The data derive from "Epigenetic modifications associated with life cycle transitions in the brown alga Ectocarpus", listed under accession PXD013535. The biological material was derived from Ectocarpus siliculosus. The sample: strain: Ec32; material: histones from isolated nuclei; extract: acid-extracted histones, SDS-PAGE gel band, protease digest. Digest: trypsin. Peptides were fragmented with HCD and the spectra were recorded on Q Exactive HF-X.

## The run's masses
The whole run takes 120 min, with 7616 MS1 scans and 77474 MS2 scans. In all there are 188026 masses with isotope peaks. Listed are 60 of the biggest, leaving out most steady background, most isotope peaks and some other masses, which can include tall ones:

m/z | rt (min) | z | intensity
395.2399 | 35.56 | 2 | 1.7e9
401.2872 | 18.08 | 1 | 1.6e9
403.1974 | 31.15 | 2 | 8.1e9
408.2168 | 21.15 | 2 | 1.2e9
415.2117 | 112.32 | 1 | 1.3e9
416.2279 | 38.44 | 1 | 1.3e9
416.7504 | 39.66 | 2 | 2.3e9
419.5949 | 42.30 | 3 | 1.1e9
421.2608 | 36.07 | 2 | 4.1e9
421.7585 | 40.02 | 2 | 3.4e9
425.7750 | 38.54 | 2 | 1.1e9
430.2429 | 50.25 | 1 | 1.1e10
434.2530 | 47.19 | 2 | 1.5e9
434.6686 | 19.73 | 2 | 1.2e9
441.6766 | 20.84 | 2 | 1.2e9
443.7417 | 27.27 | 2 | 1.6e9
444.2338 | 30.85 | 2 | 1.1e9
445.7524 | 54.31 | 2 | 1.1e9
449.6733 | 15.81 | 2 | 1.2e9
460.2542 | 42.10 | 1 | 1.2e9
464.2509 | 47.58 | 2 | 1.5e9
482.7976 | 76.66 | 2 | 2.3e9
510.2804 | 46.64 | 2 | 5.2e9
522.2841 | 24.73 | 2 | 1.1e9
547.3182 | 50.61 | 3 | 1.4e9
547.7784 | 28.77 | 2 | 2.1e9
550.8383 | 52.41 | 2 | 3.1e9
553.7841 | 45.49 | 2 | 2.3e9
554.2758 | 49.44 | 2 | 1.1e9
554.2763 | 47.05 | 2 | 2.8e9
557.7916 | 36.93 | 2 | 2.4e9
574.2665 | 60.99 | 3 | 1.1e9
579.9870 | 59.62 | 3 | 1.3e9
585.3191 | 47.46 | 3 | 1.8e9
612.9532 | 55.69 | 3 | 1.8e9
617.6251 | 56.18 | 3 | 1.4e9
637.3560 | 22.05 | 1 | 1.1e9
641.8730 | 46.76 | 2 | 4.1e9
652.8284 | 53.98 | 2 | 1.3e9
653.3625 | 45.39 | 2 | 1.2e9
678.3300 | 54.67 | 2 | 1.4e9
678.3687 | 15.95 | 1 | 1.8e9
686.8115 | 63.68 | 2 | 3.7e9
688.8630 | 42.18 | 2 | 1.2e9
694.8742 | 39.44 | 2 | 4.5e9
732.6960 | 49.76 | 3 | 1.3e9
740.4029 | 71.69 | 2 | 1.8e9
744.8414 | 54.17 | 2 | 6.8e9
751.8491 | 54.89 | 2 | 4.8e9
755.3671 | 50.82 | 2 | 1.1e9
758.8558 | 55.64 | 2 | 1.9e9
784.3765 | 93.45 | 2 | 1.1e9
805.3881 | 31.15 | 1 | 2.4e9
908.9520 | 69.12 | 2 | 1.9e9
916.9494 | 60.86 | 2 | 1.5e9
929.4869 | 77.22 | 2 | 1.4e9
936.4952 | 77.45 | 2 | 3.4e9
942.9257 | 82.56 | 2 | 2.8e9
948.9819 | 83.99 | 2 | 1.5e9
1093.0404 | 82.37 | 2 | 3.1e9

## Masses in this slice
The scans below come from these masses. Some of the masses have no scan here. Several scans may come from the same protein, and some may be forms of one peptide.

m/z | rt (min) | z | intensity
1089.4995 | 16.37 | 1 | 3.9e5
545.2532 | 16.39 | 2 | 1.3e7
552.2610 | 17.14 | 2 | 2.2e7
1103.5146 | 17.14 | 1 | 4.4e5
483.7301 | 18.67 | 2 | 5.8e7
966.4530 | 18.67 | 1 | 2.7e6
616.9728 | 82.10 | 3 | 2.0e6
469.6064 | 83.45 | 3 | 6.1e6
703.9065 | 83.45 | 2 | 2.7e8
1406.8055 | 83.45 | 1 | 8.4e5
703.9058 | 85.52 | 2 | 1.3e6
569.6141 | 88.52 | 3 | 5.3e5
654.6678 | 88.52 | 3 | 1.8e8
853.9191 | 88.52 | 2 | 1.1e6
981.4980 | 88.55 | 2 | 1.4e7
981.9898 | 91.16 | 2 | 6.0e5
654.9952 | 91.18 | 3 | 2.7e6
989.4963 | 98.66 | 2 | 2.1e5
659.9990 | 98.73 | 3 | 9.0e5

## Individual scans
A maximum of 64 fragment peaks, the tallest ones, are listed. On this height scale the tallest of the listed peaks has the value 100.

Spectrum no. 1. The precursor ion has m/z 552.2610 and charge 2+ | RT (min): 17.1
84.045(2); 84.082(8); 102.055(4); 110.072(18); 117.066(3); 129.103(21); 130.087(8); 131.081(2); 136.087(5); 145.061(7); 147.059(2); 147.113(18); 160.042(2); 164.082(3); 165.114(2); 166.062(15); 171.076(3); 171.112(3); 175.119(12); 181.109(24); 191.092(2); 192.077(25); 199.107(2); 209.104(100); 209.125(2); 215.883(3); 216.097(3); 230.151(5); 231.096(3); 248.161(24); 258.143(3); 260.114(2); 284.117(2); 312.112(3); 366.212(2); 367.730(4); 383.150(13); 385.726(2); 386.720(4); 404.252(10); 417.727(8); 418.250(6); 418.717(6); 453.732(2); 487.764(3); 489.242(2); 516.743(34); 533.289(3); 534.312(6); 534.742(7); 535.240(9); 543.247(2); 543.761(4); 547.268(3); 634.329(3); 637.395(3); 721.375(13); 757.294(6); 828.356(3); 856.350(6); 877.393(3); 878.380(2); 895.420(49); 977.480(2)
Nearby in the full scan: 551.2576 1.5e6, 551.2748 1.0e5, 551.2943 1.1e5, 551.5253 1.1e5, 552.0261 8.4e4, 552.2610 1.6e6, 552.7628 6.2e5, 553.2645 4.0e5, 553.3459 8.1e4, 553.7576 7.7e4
Putative IDs:
#1 AHC[Propionamide]STEGVTK [0.90]
Source protein: Phosphoglycerate kinase (Esi_0151_0005, D8LFP9)
Fragment assignments: 84.045 -> imm E-H2O; 84.082 -> imm K-NH3; 102.055 -> imm E; 110.072 -> imm H; 129.103 -> y1-H2O; 130.087 -> y1-NH3; 147.113 -> y1; 181.109 -> a2; 191.092 -> b2-H2O; 209.104 -> b2; 230.151 -> y2-H2O; 231.096 -> internal-TE; 248.161 -> y2; 258.143 -> y5-H2O^2+; 284.117 -> internal-HC[Propionamide]-CO; 312.112 -> internal-HC[Propionamide]; 383.150 -> b3; 404.252 -> y4; 516.743 -> y9^2+; 533.289 -> y5; 721.375 -> y7; 757.294 -> b7; 895.420 -> y8

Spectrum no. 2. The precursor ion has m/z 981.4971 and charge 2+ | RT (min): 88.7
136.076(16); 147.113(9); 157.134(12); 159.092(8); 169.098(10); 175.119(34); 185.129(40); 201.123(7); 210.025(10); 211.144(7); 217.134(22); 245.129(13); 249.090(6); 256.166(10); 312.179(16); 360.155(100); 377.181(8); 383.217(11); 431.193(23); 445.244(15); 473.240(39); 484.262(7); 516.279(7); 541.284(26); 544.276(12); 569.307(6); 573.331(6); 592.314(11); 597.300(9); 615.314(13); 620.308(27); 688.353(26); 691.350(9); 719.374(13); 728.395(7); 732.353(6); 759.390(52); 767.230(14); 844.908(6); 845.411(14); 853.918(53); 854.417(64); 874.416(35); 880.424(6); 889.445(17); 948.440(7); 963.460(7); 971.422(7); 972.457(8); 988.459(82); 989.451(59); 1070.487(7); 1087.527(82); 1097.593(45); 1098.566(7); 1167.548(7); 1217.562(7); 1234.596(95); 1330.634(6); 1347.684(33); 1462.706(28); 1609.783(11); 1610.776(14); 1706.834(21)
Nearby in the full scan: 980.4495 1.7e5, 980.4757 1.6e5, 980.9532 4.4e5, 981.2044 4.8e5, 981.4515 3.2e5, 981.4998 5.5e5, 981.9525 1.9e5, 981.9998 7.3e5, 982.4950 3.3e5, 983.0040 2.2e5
Putative IDs:
#1 LAAPFDLFVNDAFGTAHR [0.99]
Source protein: Phosphoglycerate kinase (Esi_0151_0005, D8LFP9)
Fragment assignments: 157.134 -> a2; 169.098 -> internal-AP; 175.119 -> y1; 185.129 -> b2; 217.134 -> internal-PF-CO; 245.129 -> internal-PF; 256.166 -> b3; 312.179 -> y2; 360.155 -> internal-PFD; 377.181 -> internal-AFGT; 383.217 -> y3; 431.193 -> internal-APFD; 473.240 -> internal-PFDL; 484.262 -> y4; 541.284 -> y5; 597.300 -> b6-H2O; 615.314 -> b6; 620.308 -> internal-PFDLF; 688.353 -> y6; 719.374 -> internal-PFDLFV; 728.395 -> b7; 759.390 -> y7; 844.908 -> y15-H2O^2+; 845.411 -> y15-NH3^2+; 853.918 -> y15^2+; 854.417 -> y15^2+ iso1; 874.416 -> y8; 880.424 -> y16-H2O^2+; 889.445 -> y16^2+; 988.459 -> y9; 1087.527 -> y10; 1217.562 -> y11-NH3; 1234.596 -> y11; 1347.684 -> y12; 1462.706 -> y13; 1609.783 -> y14; 1610.776 -> y14 iso1; 1706.834 -> y15

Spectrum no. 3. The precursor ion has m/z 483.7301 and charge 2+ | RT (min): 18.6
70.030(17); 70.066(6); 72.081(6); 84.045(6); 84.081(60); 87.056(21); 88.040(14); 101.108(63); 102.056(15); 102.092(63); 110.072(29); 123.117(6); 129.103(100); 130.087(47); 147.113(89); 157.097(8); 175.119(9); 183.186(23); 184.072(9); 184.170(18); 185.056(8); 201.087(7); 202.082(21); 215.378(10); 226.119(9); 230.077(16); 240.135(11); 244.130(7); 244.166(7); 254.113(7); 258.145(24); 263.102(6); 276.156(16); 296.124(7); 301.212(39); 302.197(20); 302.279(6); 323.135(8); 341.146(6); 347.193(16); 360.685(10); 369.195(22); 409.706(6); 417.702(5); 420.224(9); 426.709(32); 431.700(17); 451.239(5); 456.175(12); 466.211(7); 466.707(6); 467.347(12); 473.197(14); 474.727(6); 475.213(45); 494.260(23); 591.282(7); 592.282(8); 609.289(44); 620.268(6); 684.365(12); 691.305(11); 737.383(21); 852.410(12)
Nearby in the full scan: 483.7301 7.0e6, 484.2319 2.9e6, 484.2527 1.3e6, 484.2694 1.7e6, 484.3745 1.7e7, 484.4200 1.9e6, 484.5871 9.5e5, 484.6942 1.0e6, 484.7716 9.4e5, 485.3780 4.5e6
Putative IDs:
#1 NDKDFAEK [0.99]
Source protein: Phosphoglycerate kinase (Esi_0151_0005, D8LFP9)
Fragment assignments: 84.045 -> imm E-H2O; 84.081 -> imm K-NH3; 87.056 -> a1; 88.040 -> imm D; 101.108 -> imm K; 102.056 -> imm E; 129.103 -> y1-H2O; 130.087 -> y1-NH3; 147.113 -> y1; 201.087 -> internal-AE; 202.082 -> a2; 230.077 -> b2; 244.130 -> internal-DK; 258.145 -> y2-H2O; 263.102 -> internal-DF; 276.156 -> y2; 341.146 -> b3-NH3; 347.193 -> y3; 360.685 -> y6-NH3^2+; 369.195 -> y6^2+; 417.702 -> y7-H2O^2+; 426.709 -> y7^2+; 456.175 -> b4-NH3; 473.197 -> b4; 474.727 -> prec-H2O^2+; 475.213 -> prec-NH3^2+; 494.260 -> y4; 591.282 -> y5-H2O; 609.289 -> y5; 620.268 -> b5; 691.305 -> b6; 737.383 -> y6; 852.410 -> y7

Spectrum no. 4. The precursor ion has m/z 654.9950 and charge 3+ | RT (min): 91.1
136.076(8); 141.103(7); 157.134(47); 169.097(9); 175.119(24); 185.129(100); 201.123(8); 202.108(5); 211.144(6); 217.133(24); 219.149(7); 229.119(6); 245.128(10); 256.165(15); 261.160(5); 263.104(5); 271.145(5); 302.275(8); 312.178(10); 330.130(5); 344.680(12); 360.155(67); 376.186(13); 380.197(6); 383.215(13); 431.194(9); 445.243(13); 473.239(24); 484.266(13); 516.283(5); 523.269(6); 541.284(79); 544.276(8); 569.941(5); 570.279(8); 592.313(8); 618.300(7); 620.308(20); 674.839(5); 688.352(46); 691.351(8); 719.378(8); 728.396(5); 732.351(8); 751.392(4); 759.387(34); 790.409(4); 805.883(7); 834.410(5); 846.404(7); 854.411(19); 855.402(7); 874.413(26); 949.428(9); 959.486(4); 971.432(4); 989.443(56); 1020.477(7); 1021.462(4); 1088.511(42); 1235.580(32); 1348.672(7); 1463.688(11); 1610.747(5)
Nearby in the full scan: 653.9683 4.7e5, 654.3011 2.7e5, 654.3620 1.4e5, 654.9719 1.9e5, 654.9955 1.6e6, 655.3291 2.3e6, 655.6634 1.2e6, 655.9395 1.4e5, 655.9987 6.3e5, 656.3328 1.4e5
Compared with scan 2, this peptide measures about 0.98 Da heavier. Recurring here: that scan's y1, y2, y3, y4, y5, y6, y7 and y8. Shifted by that mass: scan 2's y9 to 989.443, y10 to 1088.511, y11 to 1235.580, y12 to 1348.672, y13 to 1463.688.
Putative IDs:
#1 LAAPFDLFVN[Deamidated]DAFGTAHR [0.99]
Source protein: Phosphoglycerate kinase (Esi_0151_0005, D8LFP9)
Fragment assignments: 141.103 -> internal-AP-CO; 157.134 -> a2; 169.097 -> internal-AP; 175.119 -> y1; 185.129 -> b2; 201.123 -> internal-DL-CO; 217.133 -> internal-PF-CO; 229.119 -> internal-DL; 245.128 -> internal-PF; 256.165 -> b3; 261.160 -> internal-LF; 263.104 -> internal-FD; 271.145 -> y5^2+; 312.178 -> y2; 330.130 -> internal-VN[Deamidated]D; 344.680 -> y6^2+; 360.155 -> internal-PFD; 376.186 -> internal-FDL; 380.197 -> y7^2+; 383.215 -> y3; 431.194 -> internal-APFD; 473.239 -> internal-PFDL; 484.266 -> y4; 523.269 -> y5-H2O; 541.284 -> y5; 569.941 -> y15^3+; 570.279 -> y15^3+ iso1; 618.300 -> y11^2+; 620.308 -> internal-PFDLF; 674.839 -> y12^2+; 688.352 -> y6; 719.378 -> internal-PFDLFV; 728.396 -> b7; 732.351 -> y13^2+; 759.387 -> y7; 805.883 -> y14^2+; 854.411 -> y15^2+; 874.413 -> y8; 971.432 -> y9-H2O; 989.443 -> y9; 1088.511 -> y10; 1235.580 -> y11; 1348.672 -> y12; 1463.688 -> y13; 1610.747 -> y14

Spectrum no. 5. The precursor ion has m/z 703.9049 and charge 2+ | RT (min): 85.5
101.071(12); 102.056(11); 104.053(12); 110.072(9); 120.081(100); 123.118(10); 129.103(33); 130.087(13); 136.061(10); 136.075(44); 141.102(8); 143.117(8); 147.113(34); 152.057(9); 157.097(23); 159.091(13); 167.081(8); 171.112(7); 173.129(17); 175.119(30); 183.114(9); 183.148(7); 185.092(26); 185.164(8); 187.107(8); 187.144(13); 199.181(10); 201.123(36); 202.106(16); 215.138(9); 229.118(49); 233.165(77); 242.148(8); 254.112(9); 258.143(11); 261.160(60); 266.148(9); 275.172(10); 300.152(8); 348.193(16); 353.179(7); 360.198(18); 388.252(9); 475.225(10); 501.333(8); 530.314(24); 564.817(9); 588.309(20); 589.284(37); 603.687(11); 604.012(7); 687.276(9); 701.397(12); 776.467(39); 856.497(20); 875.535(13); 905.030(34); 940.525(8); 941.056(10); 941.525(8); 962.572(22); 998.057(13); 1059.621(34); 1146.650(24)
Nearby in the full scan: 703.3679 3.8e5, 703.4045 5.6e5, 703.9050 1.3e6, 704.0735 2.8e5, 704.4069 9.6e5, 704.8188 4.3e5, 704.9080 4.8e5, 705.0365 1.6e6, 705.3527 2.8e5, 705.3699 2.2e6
Putative IDs:
#1 FLSPSVAGFLLQK [0.99]
Source protein: Phosphoglycerate kinase (Esi_0151_0005, D8LFP9)
Fragment assignments: 101.071 -> imm Q; 120.081 -> imm F; 129.103 -> y1-H2O; 130.087 -> y1-NH3; 143.117 -> internal-VA-CO; 147.113 -> y1; 157.097 -> internal-SP-CO; 167.081 -> internal-SP-H2O; 171.112 -> internal-VA; 173.129 -> internal-LS-CO; 183.114 -> internal-LS-H2O; 185.092 -> internal-SP; 187.107 -> internal-SV; 201.123 -> internal-LS; 233.165 -> a2; 242.148 -> internal-LQ; 258.143 -> y2-NH3; 261.160 -> b2; 275.172 -> y2; 348.193 -> b3; 388.252 -> y3; 530.314 -> y10^2+; 776.467 -> y7; 875.535 -> y8; 962.572 -> y9; 1059.621 -> y10; 1146.650 -> y11

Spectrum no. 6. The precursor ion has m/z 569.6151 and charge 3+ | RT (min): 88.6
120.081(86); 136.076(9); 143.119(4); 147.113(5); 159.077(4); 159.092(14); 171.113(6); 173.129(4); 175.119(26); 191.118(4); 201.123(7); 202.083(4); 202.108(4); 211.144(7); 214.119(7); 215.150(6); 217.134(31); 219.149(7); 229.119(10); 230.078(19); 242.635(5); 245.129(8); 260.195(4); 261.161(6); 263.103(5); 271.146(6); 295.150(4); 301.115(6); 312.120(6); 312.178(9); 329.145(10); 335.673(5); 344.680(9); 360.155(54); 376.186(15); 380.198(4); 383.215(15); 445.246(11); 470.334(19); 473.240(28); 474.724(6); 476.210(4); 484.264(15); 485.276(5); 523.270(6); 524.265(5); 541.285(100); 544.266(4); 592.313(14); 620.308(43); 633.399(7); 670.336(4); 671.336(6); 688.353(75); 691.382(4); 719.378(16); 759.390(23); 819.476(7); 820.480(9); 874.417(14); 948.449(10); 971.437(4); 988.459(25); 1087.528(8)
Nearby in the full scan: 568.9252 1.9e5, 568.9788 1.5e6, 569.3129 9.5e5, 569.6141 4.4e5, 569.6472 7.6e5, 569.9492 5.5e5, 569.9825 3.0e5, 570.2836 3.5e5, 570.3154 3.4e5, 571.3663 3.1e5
Compared with scan 2, the neutral mass is about 255.16 Da lighter. The two peak together, so the shorter may have broken off the longer in the ion source. Shared peaks include that scan's y3, y4, y5, y6, y7, y8, y9 and y10. Shifted by that mass: scan 2's b6 to 360.155 (b3 here), b7 to 473.240 (b4 here).
Putative IDs:
#1 PFDLFVNDAFGTAHR [0.99]
Source protein: Phosphoglycerate kinase (Esi_0151_0005, D8LFP9)
Fragment assignments: 120.081 -> imm F; 159.077 -> internal-GT; 175.119 -> y1; 201.123 -> internal-DL-CO; 202.083 -> internal-ND-CO; 214.119 -> internal-VN; 217.134 -> a2; 229.119 -> internal-DL; 230.078 -> internal-ND; 242.635 -> y4^2+; 245.129 -> b2; 261.161 -> internal-LF; 263.103 -> internal-FD; 271.146 -> y5^2+; 295.150 -> y2-NH3; 301.115 -> internal-NDA; 312.178 -> y2; 329.145 -> internal-VND; 335.673 -> y6-H2O^2+; 344.680 -> y6^2+; 360.155 -> b3; 376.186 -> internal-FDL; 380.198 -> y7^2+; 383.215 -> y3; 445.246 -> a4; 473.240 -> b4; 484.264 -> y4; 523.270 -> y5-H2O; 541.285 -> y5; 544.266 -> y10^2+; 592.313 -> a5; 620.308 -> b5; 670.336 -> y6-H2O; 688.353 -> y6; 691.382 -> a6; 719.378 -> b6; 759.390 -> y7; 874.417 -> y8; 948.449 -> b8; 971.437 -> y9-NH3; 988.459 -> y9; 1087.528 -> y10

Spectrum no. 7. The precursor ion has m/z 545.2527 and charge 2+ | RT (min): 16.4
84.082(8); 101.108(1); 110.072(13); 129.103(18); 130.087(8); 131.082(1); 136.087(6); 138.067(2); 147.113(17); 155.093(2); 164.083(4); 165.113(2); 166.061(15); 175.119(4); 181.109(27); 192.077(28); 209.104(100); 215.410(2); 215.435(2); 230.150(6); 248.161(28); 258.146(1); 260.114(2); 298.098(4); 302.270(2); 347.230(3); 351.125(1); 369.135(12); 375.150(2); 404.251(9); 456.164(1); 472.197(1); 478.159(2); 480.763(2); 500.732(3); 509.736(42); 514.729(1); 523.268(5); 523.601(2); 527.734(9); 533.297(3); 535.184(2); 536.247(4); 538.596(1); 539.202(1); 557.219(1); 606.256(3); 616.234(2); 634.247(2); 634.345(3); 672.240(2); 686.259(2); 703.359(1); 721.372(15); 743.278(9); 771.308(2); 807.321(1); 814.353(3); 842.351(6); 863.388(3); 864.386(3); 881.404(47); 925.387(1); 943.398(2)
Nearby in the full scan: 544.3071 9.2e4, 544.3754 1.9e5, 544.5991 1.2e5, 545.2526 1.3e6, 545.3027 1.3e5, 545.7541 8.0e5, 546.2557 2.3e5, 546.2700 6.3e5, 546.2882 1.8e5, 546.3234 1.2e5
Against scan 1, this peptide measures about 14.02 Da lighter. Shared peaks include that scan's b2, y1, y2, y4, y5 and y7. Shifted by that mass, divided by the ion's charge: scan 1's b3 to 369.135, b7 to 743.278, y8 to 881.404, y9^2+ to 509.736.
Putative IDs:
#1 AHC[Carbamidomethyl]STEGVTK [0.99]
Source protein: Phosphoglycerate kinase (Esi_0151_0005, D8LFP9)
Fragment assignments: 84.082 -> imm K-NH3; 101.108 -> imm K; 110.072 -> imm H; 129.103 -> y1-H2O; 130.087 -> y1-NH3; 147.113 -> y1; 181.109 -> a2; 209.104 -> b2; 230.150 -> y2-H2O; 248.161 -> y2; 258.146 -> y5-H2O^2+; 298.098 -> internal-HC[Carbamidomethyl]; 347.230 -> y3; 351.125 -> b3-H2O; 369.135 -> b3; 375.150 -> internal-STEG; 404.251 -> y4; 456.164 -> b4; 472.197 -> b9^2+; 478.159 -> internal-C[Carbamidomethyl]STE; 500.732 -> y9-H2O^2+; 509.736 -> y9^2+; 533.297 -> y5; 536.247 -> prec-H2O^2+; 539.202 -> b5-H2O; 557.219 -> b5; 634.345 -> y6; 686.259 -> b6; 703.359 -> y7-H2O; 721.372 -> y7; 743.278 -> b7; 814.353 -> a8; 842.351 -> b8; 863.388 -> y8-H2O; 864.386 -> y8-NH3; 881.404 -> y8; 925.387 -> b9-H2O; 943.398 -> b9

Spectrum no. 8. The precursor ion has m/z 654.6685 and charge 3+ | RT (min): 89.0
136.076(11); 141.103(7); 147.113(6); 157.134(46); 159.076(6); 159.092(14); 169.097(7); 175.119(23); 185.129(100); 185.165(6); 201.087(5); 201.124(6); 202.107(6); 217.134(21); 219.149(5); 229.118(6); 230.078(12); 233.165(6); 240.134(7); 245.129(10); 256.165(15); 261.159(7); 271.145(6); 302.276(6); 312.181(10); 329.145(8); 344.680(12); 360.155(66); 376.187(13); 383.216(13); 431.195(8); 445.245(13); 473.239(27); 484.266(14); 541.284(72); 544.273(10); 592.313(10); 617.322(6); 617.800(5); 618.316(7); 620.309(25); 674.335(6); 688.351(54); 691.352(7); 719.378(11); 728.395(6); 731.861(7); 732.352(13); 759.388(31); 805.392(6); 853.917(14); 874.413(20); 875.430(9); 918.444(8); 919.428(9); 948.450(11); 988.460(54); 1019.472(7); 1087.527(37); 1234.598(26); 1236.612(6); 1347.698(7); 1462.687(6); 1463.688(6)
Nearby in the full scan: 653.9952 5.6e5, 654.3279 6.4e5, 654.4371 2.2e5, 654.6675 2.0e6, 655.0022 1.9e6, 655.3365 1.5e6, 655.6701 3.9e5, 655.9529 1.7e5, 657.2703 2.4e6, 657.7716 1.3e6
Same neutral mass as scan 2, at another charge and at about the same time. The peaks in common include scan 2's y5, y6, y7, y8, y9, y10, y11 and y15^2+.
Putative IDs:
#1 LAAPFDLFVNDAFGTAHR [0.99]
Source protein: Phosphoglycerate kinase (Esi_0151_0005, D8LFP9)
Fragment assignments: 141.103 -> internal-AP-CO; 157.134 -> a2; 159.076 -> internal-GT; 169.097 -> internal-AP; 175.119 -> y1; 185.129 -> b2; 201.124 -> internal-DL-CO; 217.134 -> internal-PF-CO; 229.118 -> internal-DL; 230.078 -> internal-ND; 233.165 -> internal-LF-CO; 240.134 -> internal-AAP; 245.129 -> internal-PF; 256.165 -> b3; 261.159 -> internal-LF; 271.145 -> y5^2+; 312.181 -> y2; 329.145 -> internal-VND; 344.680 -> y6^2+; 360.155 -> internal-PFD; 376.187 -> internal-FDL; 383.216 -> y3; 431.195 -> internal-APFD; 473.239 -> internal-PFDL; 484.266 -> y4; 541.284 -> y5; 544.273 -> y10^2+; 617.800 -> y11^2+; 620.309 -> internal-PFDLF; 688.351 -> y6; 719.378 -> internal-PFDLFV; 728.395 -> b7; 731.861 -> y13^2+; 759.388 -> y7; 805.392 -> y14^2+; 853.917 -> y15^2+; 874.413 -> y8; 988.460 -> y9; 1087.527 -> y10; 1234.598 -> y11

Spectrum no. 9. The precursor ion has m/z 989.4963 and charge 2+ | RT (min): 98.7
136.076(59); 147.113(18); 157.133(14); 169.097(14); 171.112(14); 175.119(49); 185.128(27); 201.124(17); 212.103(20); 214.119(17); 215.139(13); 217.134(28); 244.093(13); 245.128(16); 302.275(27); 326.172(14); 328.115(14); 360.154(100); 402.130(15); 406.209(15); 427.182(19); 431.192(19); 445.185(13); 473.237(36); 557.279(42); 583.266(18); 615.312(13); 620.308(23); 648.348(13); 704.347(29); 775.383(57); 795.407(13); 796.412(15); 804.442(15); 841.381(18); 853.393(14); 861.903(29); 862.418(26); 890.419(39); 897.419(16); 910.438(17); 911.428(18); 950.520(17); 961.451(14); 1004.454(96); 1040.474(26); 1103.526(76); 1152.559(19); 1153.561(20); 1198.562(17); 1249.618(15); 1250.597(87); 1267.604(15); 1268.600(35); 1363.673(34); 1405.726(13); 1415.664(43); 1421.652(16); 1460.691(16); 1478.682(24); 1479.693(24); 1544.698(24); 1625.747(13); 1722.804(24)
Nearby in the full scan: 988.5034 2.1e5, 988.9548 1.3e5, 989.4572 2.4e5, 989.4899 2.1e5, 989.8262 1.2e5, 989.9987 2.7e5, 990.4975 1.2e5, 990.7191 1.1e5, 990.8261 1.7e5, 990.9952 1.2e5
Compared with scan 8, the neutral mass is about 15.99 Da heavier. The peaks in common include scan 8's b2 and y1. Moved by the same mass: that scan's y5 to 557.279, y6 to 704.347, y7 to 775.383, y8 to 890.419, y9 to 1004.454.
Putative IDs:
#1 LAAPFDLFVNDAFGTAH[Oxidation]R [0.70]
Source protein: Phosphoglycerate kinase (Esi_0151_0005, D8LFP9), if the peptide is right
Fragment assignments: 157.133 -> a2; 169.097 -> internal-AP; 175.119 -> y1; 185.128 -> b2; 214.119 -> internal-VN; 217.134 -> internal-PF-CO; 245.128 -> internal-PF; 360.154 -> internal-PFD; 431.192 -> internal-APFD; 473.237 -> internal-PFDL; 557.279 -> y5; 615.312 -> b6; 620.308 -> internal-PFDLF; 704.347 -> y6; 775.383 -> y7; 853.393 -> y15-NH3^2+; 861.903 -> y15^2+; 890.419 -> y8; 897.419 -> y16^2+; 1004.454 -> y9; 1103.526 -> y10; 1250.597 -> y11; 1363.673 -> y12; 1460.691 -> y13-H2O; 1478.682 -> y13; 1479.693 -> y13 iso1; 1625.747 -> y14; 1722.804 -> y15

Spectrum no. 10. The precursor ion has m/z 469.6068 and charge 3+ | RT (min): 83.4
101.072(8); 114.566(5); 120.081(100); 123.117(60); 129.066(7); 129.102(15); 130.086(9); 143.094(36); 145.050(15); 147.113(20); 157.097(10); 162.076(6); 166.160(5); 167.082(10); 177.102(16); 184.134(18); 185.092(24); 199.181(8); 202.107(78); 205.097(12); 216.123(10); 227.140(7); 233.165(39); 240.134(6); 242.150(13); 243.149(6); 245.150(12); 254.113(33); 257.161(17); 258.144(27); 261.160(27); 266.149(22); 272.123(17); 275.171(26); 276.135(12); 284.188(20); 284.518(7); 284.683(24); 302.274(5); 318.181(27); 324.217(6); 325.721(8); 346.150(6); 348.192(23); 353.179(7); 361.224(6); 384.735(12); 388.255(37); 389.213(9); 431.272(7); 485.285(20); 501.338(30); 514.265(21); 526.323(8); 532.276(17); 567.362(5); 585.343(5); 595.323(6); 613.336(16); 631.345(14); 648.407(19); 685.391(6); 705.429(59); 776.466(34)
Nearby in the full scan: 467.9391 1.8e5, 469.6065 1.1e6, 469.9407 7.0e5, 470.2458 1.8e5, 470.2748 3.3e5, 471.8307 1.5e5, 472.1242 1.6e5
The same neutral mass as scan 5, in a different charge state, but 2 min earlier. Shared peaks include scan 5's b2, b3, y1, y2, y3 and y7.
Putative IDs:
#1 FLSPSVAGFLLQK [0.99]
Source protein: Phosphoglycerate kinase (Esi_0151_0005, D8LFP9)
Fragment assignments: 101.072 -> imm Q; 120.081 -> imm F; 129.066 -> internal-AG; 129.102 -> y1-H2O; 130.086 -> y1-NH3; 147.113 -> y1; 157.097 -> internal-SP-CO; 167.082 -> internal-SP-H2O; 177.102 -> internal-GF-CO; 185.092 -> internal-SP; 205.097 -> internal-GF; 233.165 -> a2; 242.150 -> internal-LQ; 243.149 -> b2-H2O; 254.113 -> internal-SPS-H2O; 257.161 -> y2-H2O; 258.144 -> y2-NH3; 261.160 -> b2; 272.123 -> internal-SPS; 275.171 -> y2; 276.135 -> internal-AGF; 318.181 -> internal-GFL; 348.192 -> b3; 388.255 -> y3; 501.338 -> y4; 514.265 -> b5-H2O; 532.276 -> b5; 613.336 -> b6-H2O; 631.345 -> b6; 648.407 -> y5; 705.429 -> y6; 776.466 -> y7

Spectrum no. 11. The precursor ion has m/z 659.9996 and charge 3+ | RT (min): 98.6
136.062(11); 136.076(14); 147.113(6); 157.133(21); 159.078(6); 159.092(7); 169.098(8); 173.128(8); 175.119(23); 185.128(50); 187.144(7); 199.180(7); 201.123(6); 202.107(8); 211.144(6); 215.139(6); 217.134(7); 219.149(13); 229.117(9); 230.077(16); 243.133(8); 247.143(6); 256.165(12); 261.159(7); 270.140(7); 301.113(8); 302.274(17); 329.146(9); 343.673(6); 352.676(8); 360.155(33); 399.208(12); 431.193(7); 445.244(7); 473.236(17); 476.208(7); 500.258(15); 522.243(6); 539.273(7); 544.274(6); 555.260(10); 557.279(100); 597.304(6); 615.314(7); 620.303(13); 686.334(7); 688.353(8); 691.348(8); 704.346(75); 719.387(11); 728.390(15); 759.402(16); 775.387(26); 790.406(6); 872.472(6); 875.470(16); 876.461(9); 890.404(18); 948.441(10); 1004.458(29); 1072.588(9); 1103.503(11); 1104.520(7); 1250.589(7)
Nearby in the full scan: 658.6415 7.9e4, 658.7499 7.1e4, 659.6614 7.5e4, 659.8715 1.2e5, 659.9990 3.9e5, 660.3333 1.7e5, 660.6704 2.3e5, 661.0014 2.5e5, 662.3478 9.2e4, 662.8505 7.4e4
Relative to scan 8, the neutral mass is about 15.99 Da heavier. The peaks in common include scan 8's b2, b3, b7 and y1. Shifted by that mass, divided by the ion's charge: that scan's y3 to 399.208, y4 to 500.258, y5 to 557.279, y6 to 704.346, y6^2+ to 352.676.
Putative IDs:
#1 LAAPFDLFVNDAFGTAH[Oxidation]R [0.75]
Source protein: Phosphoglycerate kinase (Esi_0151_0005, D8LFP9), if the peptide is right
Fragment assignments: 157.133 -> a2; 159.078 -> internal-GT; 169.098 -> internal-AP; 175.119 -> y1; 185.128 -> b2; 201.123 -> internal-DL-CO; 219.149 -> internal-FV-CO; 229.117 -> internal-DL; 230.077 -> internal-ND; 247.143 -> internal-FV; 256.165 -> b3; 261.159 -> internal-LF; 270.140 -> y5-H2O^2+; 301.113 -> internal-NDA; 329.146 -> internal-VND; 343.673 -> y6-H2O^2+; 352.676 -> y6^2+; 360.155 -> internal-PFD; 399.208 -> y3; 431.193 -> internal-APFD; 473.236 -> internal-PFDL; 500.258 -> y4; 539.273 -> y5-H2O; 557.279 -> y5; 597.304 -> b6-H2O; 615.314 -> b6; 620.303 -> internal-PFDLF; 686.334 -> y6-H2O; 704.346 -> y6; 728.390 -> b7; 775.387 -> y7; 875.470 -> b8; 890.404 -> y8; 1004.458 -> y9; 1250.589 -> y11

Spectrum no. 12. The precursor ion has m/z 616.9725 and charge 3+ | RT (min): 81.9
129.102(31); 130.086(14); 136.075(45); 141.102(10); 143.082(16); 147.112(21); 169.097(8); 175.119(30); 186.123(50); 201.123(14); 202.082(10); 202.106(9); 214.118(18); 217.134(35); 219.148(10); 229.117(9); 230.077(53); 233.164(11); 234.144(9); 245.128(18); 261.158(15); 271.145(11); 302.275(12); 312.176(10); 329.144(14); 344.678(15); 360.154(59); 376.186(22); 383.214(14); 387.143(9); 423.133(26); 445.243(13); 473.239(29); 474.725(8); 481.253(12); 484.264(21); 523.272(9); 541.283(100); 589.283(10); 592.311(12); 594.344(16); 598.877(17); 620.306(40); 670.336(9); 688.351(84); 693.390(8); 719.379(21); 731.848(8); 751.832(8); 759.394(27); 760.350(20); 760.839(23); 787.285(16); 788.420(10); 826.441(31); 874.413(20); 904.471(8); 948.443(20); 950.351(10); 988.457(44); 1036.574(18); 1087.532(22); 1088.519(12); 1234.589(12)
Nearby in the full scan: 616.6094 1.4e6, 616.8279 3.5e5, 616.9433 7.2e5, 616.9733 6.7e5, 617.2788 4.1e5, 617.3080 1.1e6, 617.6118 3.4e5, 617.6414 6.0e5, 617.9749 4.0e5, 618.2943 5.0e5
Relative to scan 2, this peptide measures about 113.08 Da lighter. Recurring here: scan 2's y4, y5, y6, y7, y8, y9, y10 and y11. Shifted by that mass: scan 2's b3 to 143.082 (b2 here).
Putative IDs:
#1 AAPFDLFVNDAFGTAHR [0.99]
Source protein: Phosphoglycerate kinase (Esi_0151_0005, D8LFP9)
Fragment assignments: 143.082 -> b2; 175.119 -> y1; 271.145 -> y5^2+; 312.176 -> y2; 329.144 -> internal-VND; 344.678 -> y6^2+; 360.154 -> internal-PFD; 376.186 -> internal-FDL; 383.214 -> y3; 473.239 -> internal-PFDL; 484.264 -> y4; 523.272 -> y5-H2O; 541.283 -> y5; 620.306 -> internal-PFDLF; 670.336 -> y6-H2O; 688.351 -> y6; 719.379 -> internal-PFDLFV; 731.848 -> y13^2+; 759.394 -> y7; 874.413 -> y8; 988.457 -> y9; 1087.532 -> y10; 1234.589 -> y11

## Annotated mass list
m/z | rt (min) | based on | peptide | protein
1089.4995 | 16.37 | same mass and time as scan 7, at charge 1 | AHC[Carbamidomethyl]STEGVTK | Phosphoglycerate kinase (D8LFP9)
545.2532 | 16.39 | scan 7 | AHC[Carbamidomethyl]STEGVTK | Phosphoglycerate kinase (D8LFP9)
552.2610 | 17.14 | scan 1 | AHC[Propionamide]STEGVTK | Phosphoglycerate kinase (D8LFP9)
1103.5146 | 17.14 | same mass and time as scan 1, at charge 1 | AHC[Propionamide]STEGVTK | Phosphoglycerate kinase (D8LFP9)
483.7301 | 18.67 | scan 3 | NDKDFAEK | Phosphoglycerate kinase (D8LFP9)
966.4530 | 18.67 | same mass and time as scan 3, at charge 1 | NDKDFAEK | Phosphoglycerate kinase (D8LFP9)
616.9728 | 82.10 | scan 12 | AAPFDLFVNDAFGTAHR | Phosphoglycerate kinase (D8LFP9)
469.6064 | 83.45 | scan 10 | FLSPSVAGFLLQK | Phosphoglycerate kinase (D8LFP9)
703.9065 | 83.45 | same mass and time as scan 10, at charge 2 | FLSPSVAGFLLQK | Phosphoglycerate kinase (D8LFP9)
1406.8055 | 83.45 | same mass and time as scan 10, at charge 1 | FLSPSVAGFLLQK | Phosphoglycerate kinase (D8LFP9)
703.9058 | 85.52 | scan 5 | FLSPSVAGFLLQK | Phosphoglycerate kinase (D8LFP9)
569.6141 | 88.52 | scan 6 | PFDLFVNDAFGTAHR | Phosphoglycerate kinase (D8LFP9)
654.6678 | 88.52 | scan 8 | LAAPFDLFVNDAFGTAHR | Phosphoglycerate kinase (D8LFP9)
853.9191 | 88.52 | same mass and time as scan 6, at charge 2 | PFDLFVNDAFGTAHR | Phosphoglycerate kinase (D8LFP9)
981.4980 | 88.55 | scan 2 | LAAPFDLFVNDAFGTAHR | Phosphoglycerate kinase (D8LFP9)
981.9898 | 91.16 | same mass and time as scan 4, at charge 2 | LAAPFDLFVN[Deamidated]DAFGTAHR | Phosphoglycerate kinase (D8LFP9)
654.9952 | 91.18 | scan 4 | LAAPFDLFVN[Deamidated]DAFGTAHR | Phosphoglycerate kinase (D8LFP9)
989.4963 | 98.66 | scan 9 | LAAPFDLFVNDAFGTAH[Oxidation]R (uncertain) | Phosphoglycerate kinase (D8LFP9), if the peptide is right
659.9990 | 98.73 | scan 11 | LAAPFDLFVNDAFGTAH[Oxidation]R (uncertain) | Phosphoglycerate kinase (D8LFP9), if the peptide is right

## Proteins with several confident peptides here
- Scans 1, 2, 3, 4, 5, 6, 7, 8, 10 and 12: 6 peptides of Phosphoglycerate kinase (Esi_0151_0005, D8LFP9). These scans cover residues 173-221 of its 444 residues. Scans 9 and 11 may belong here too.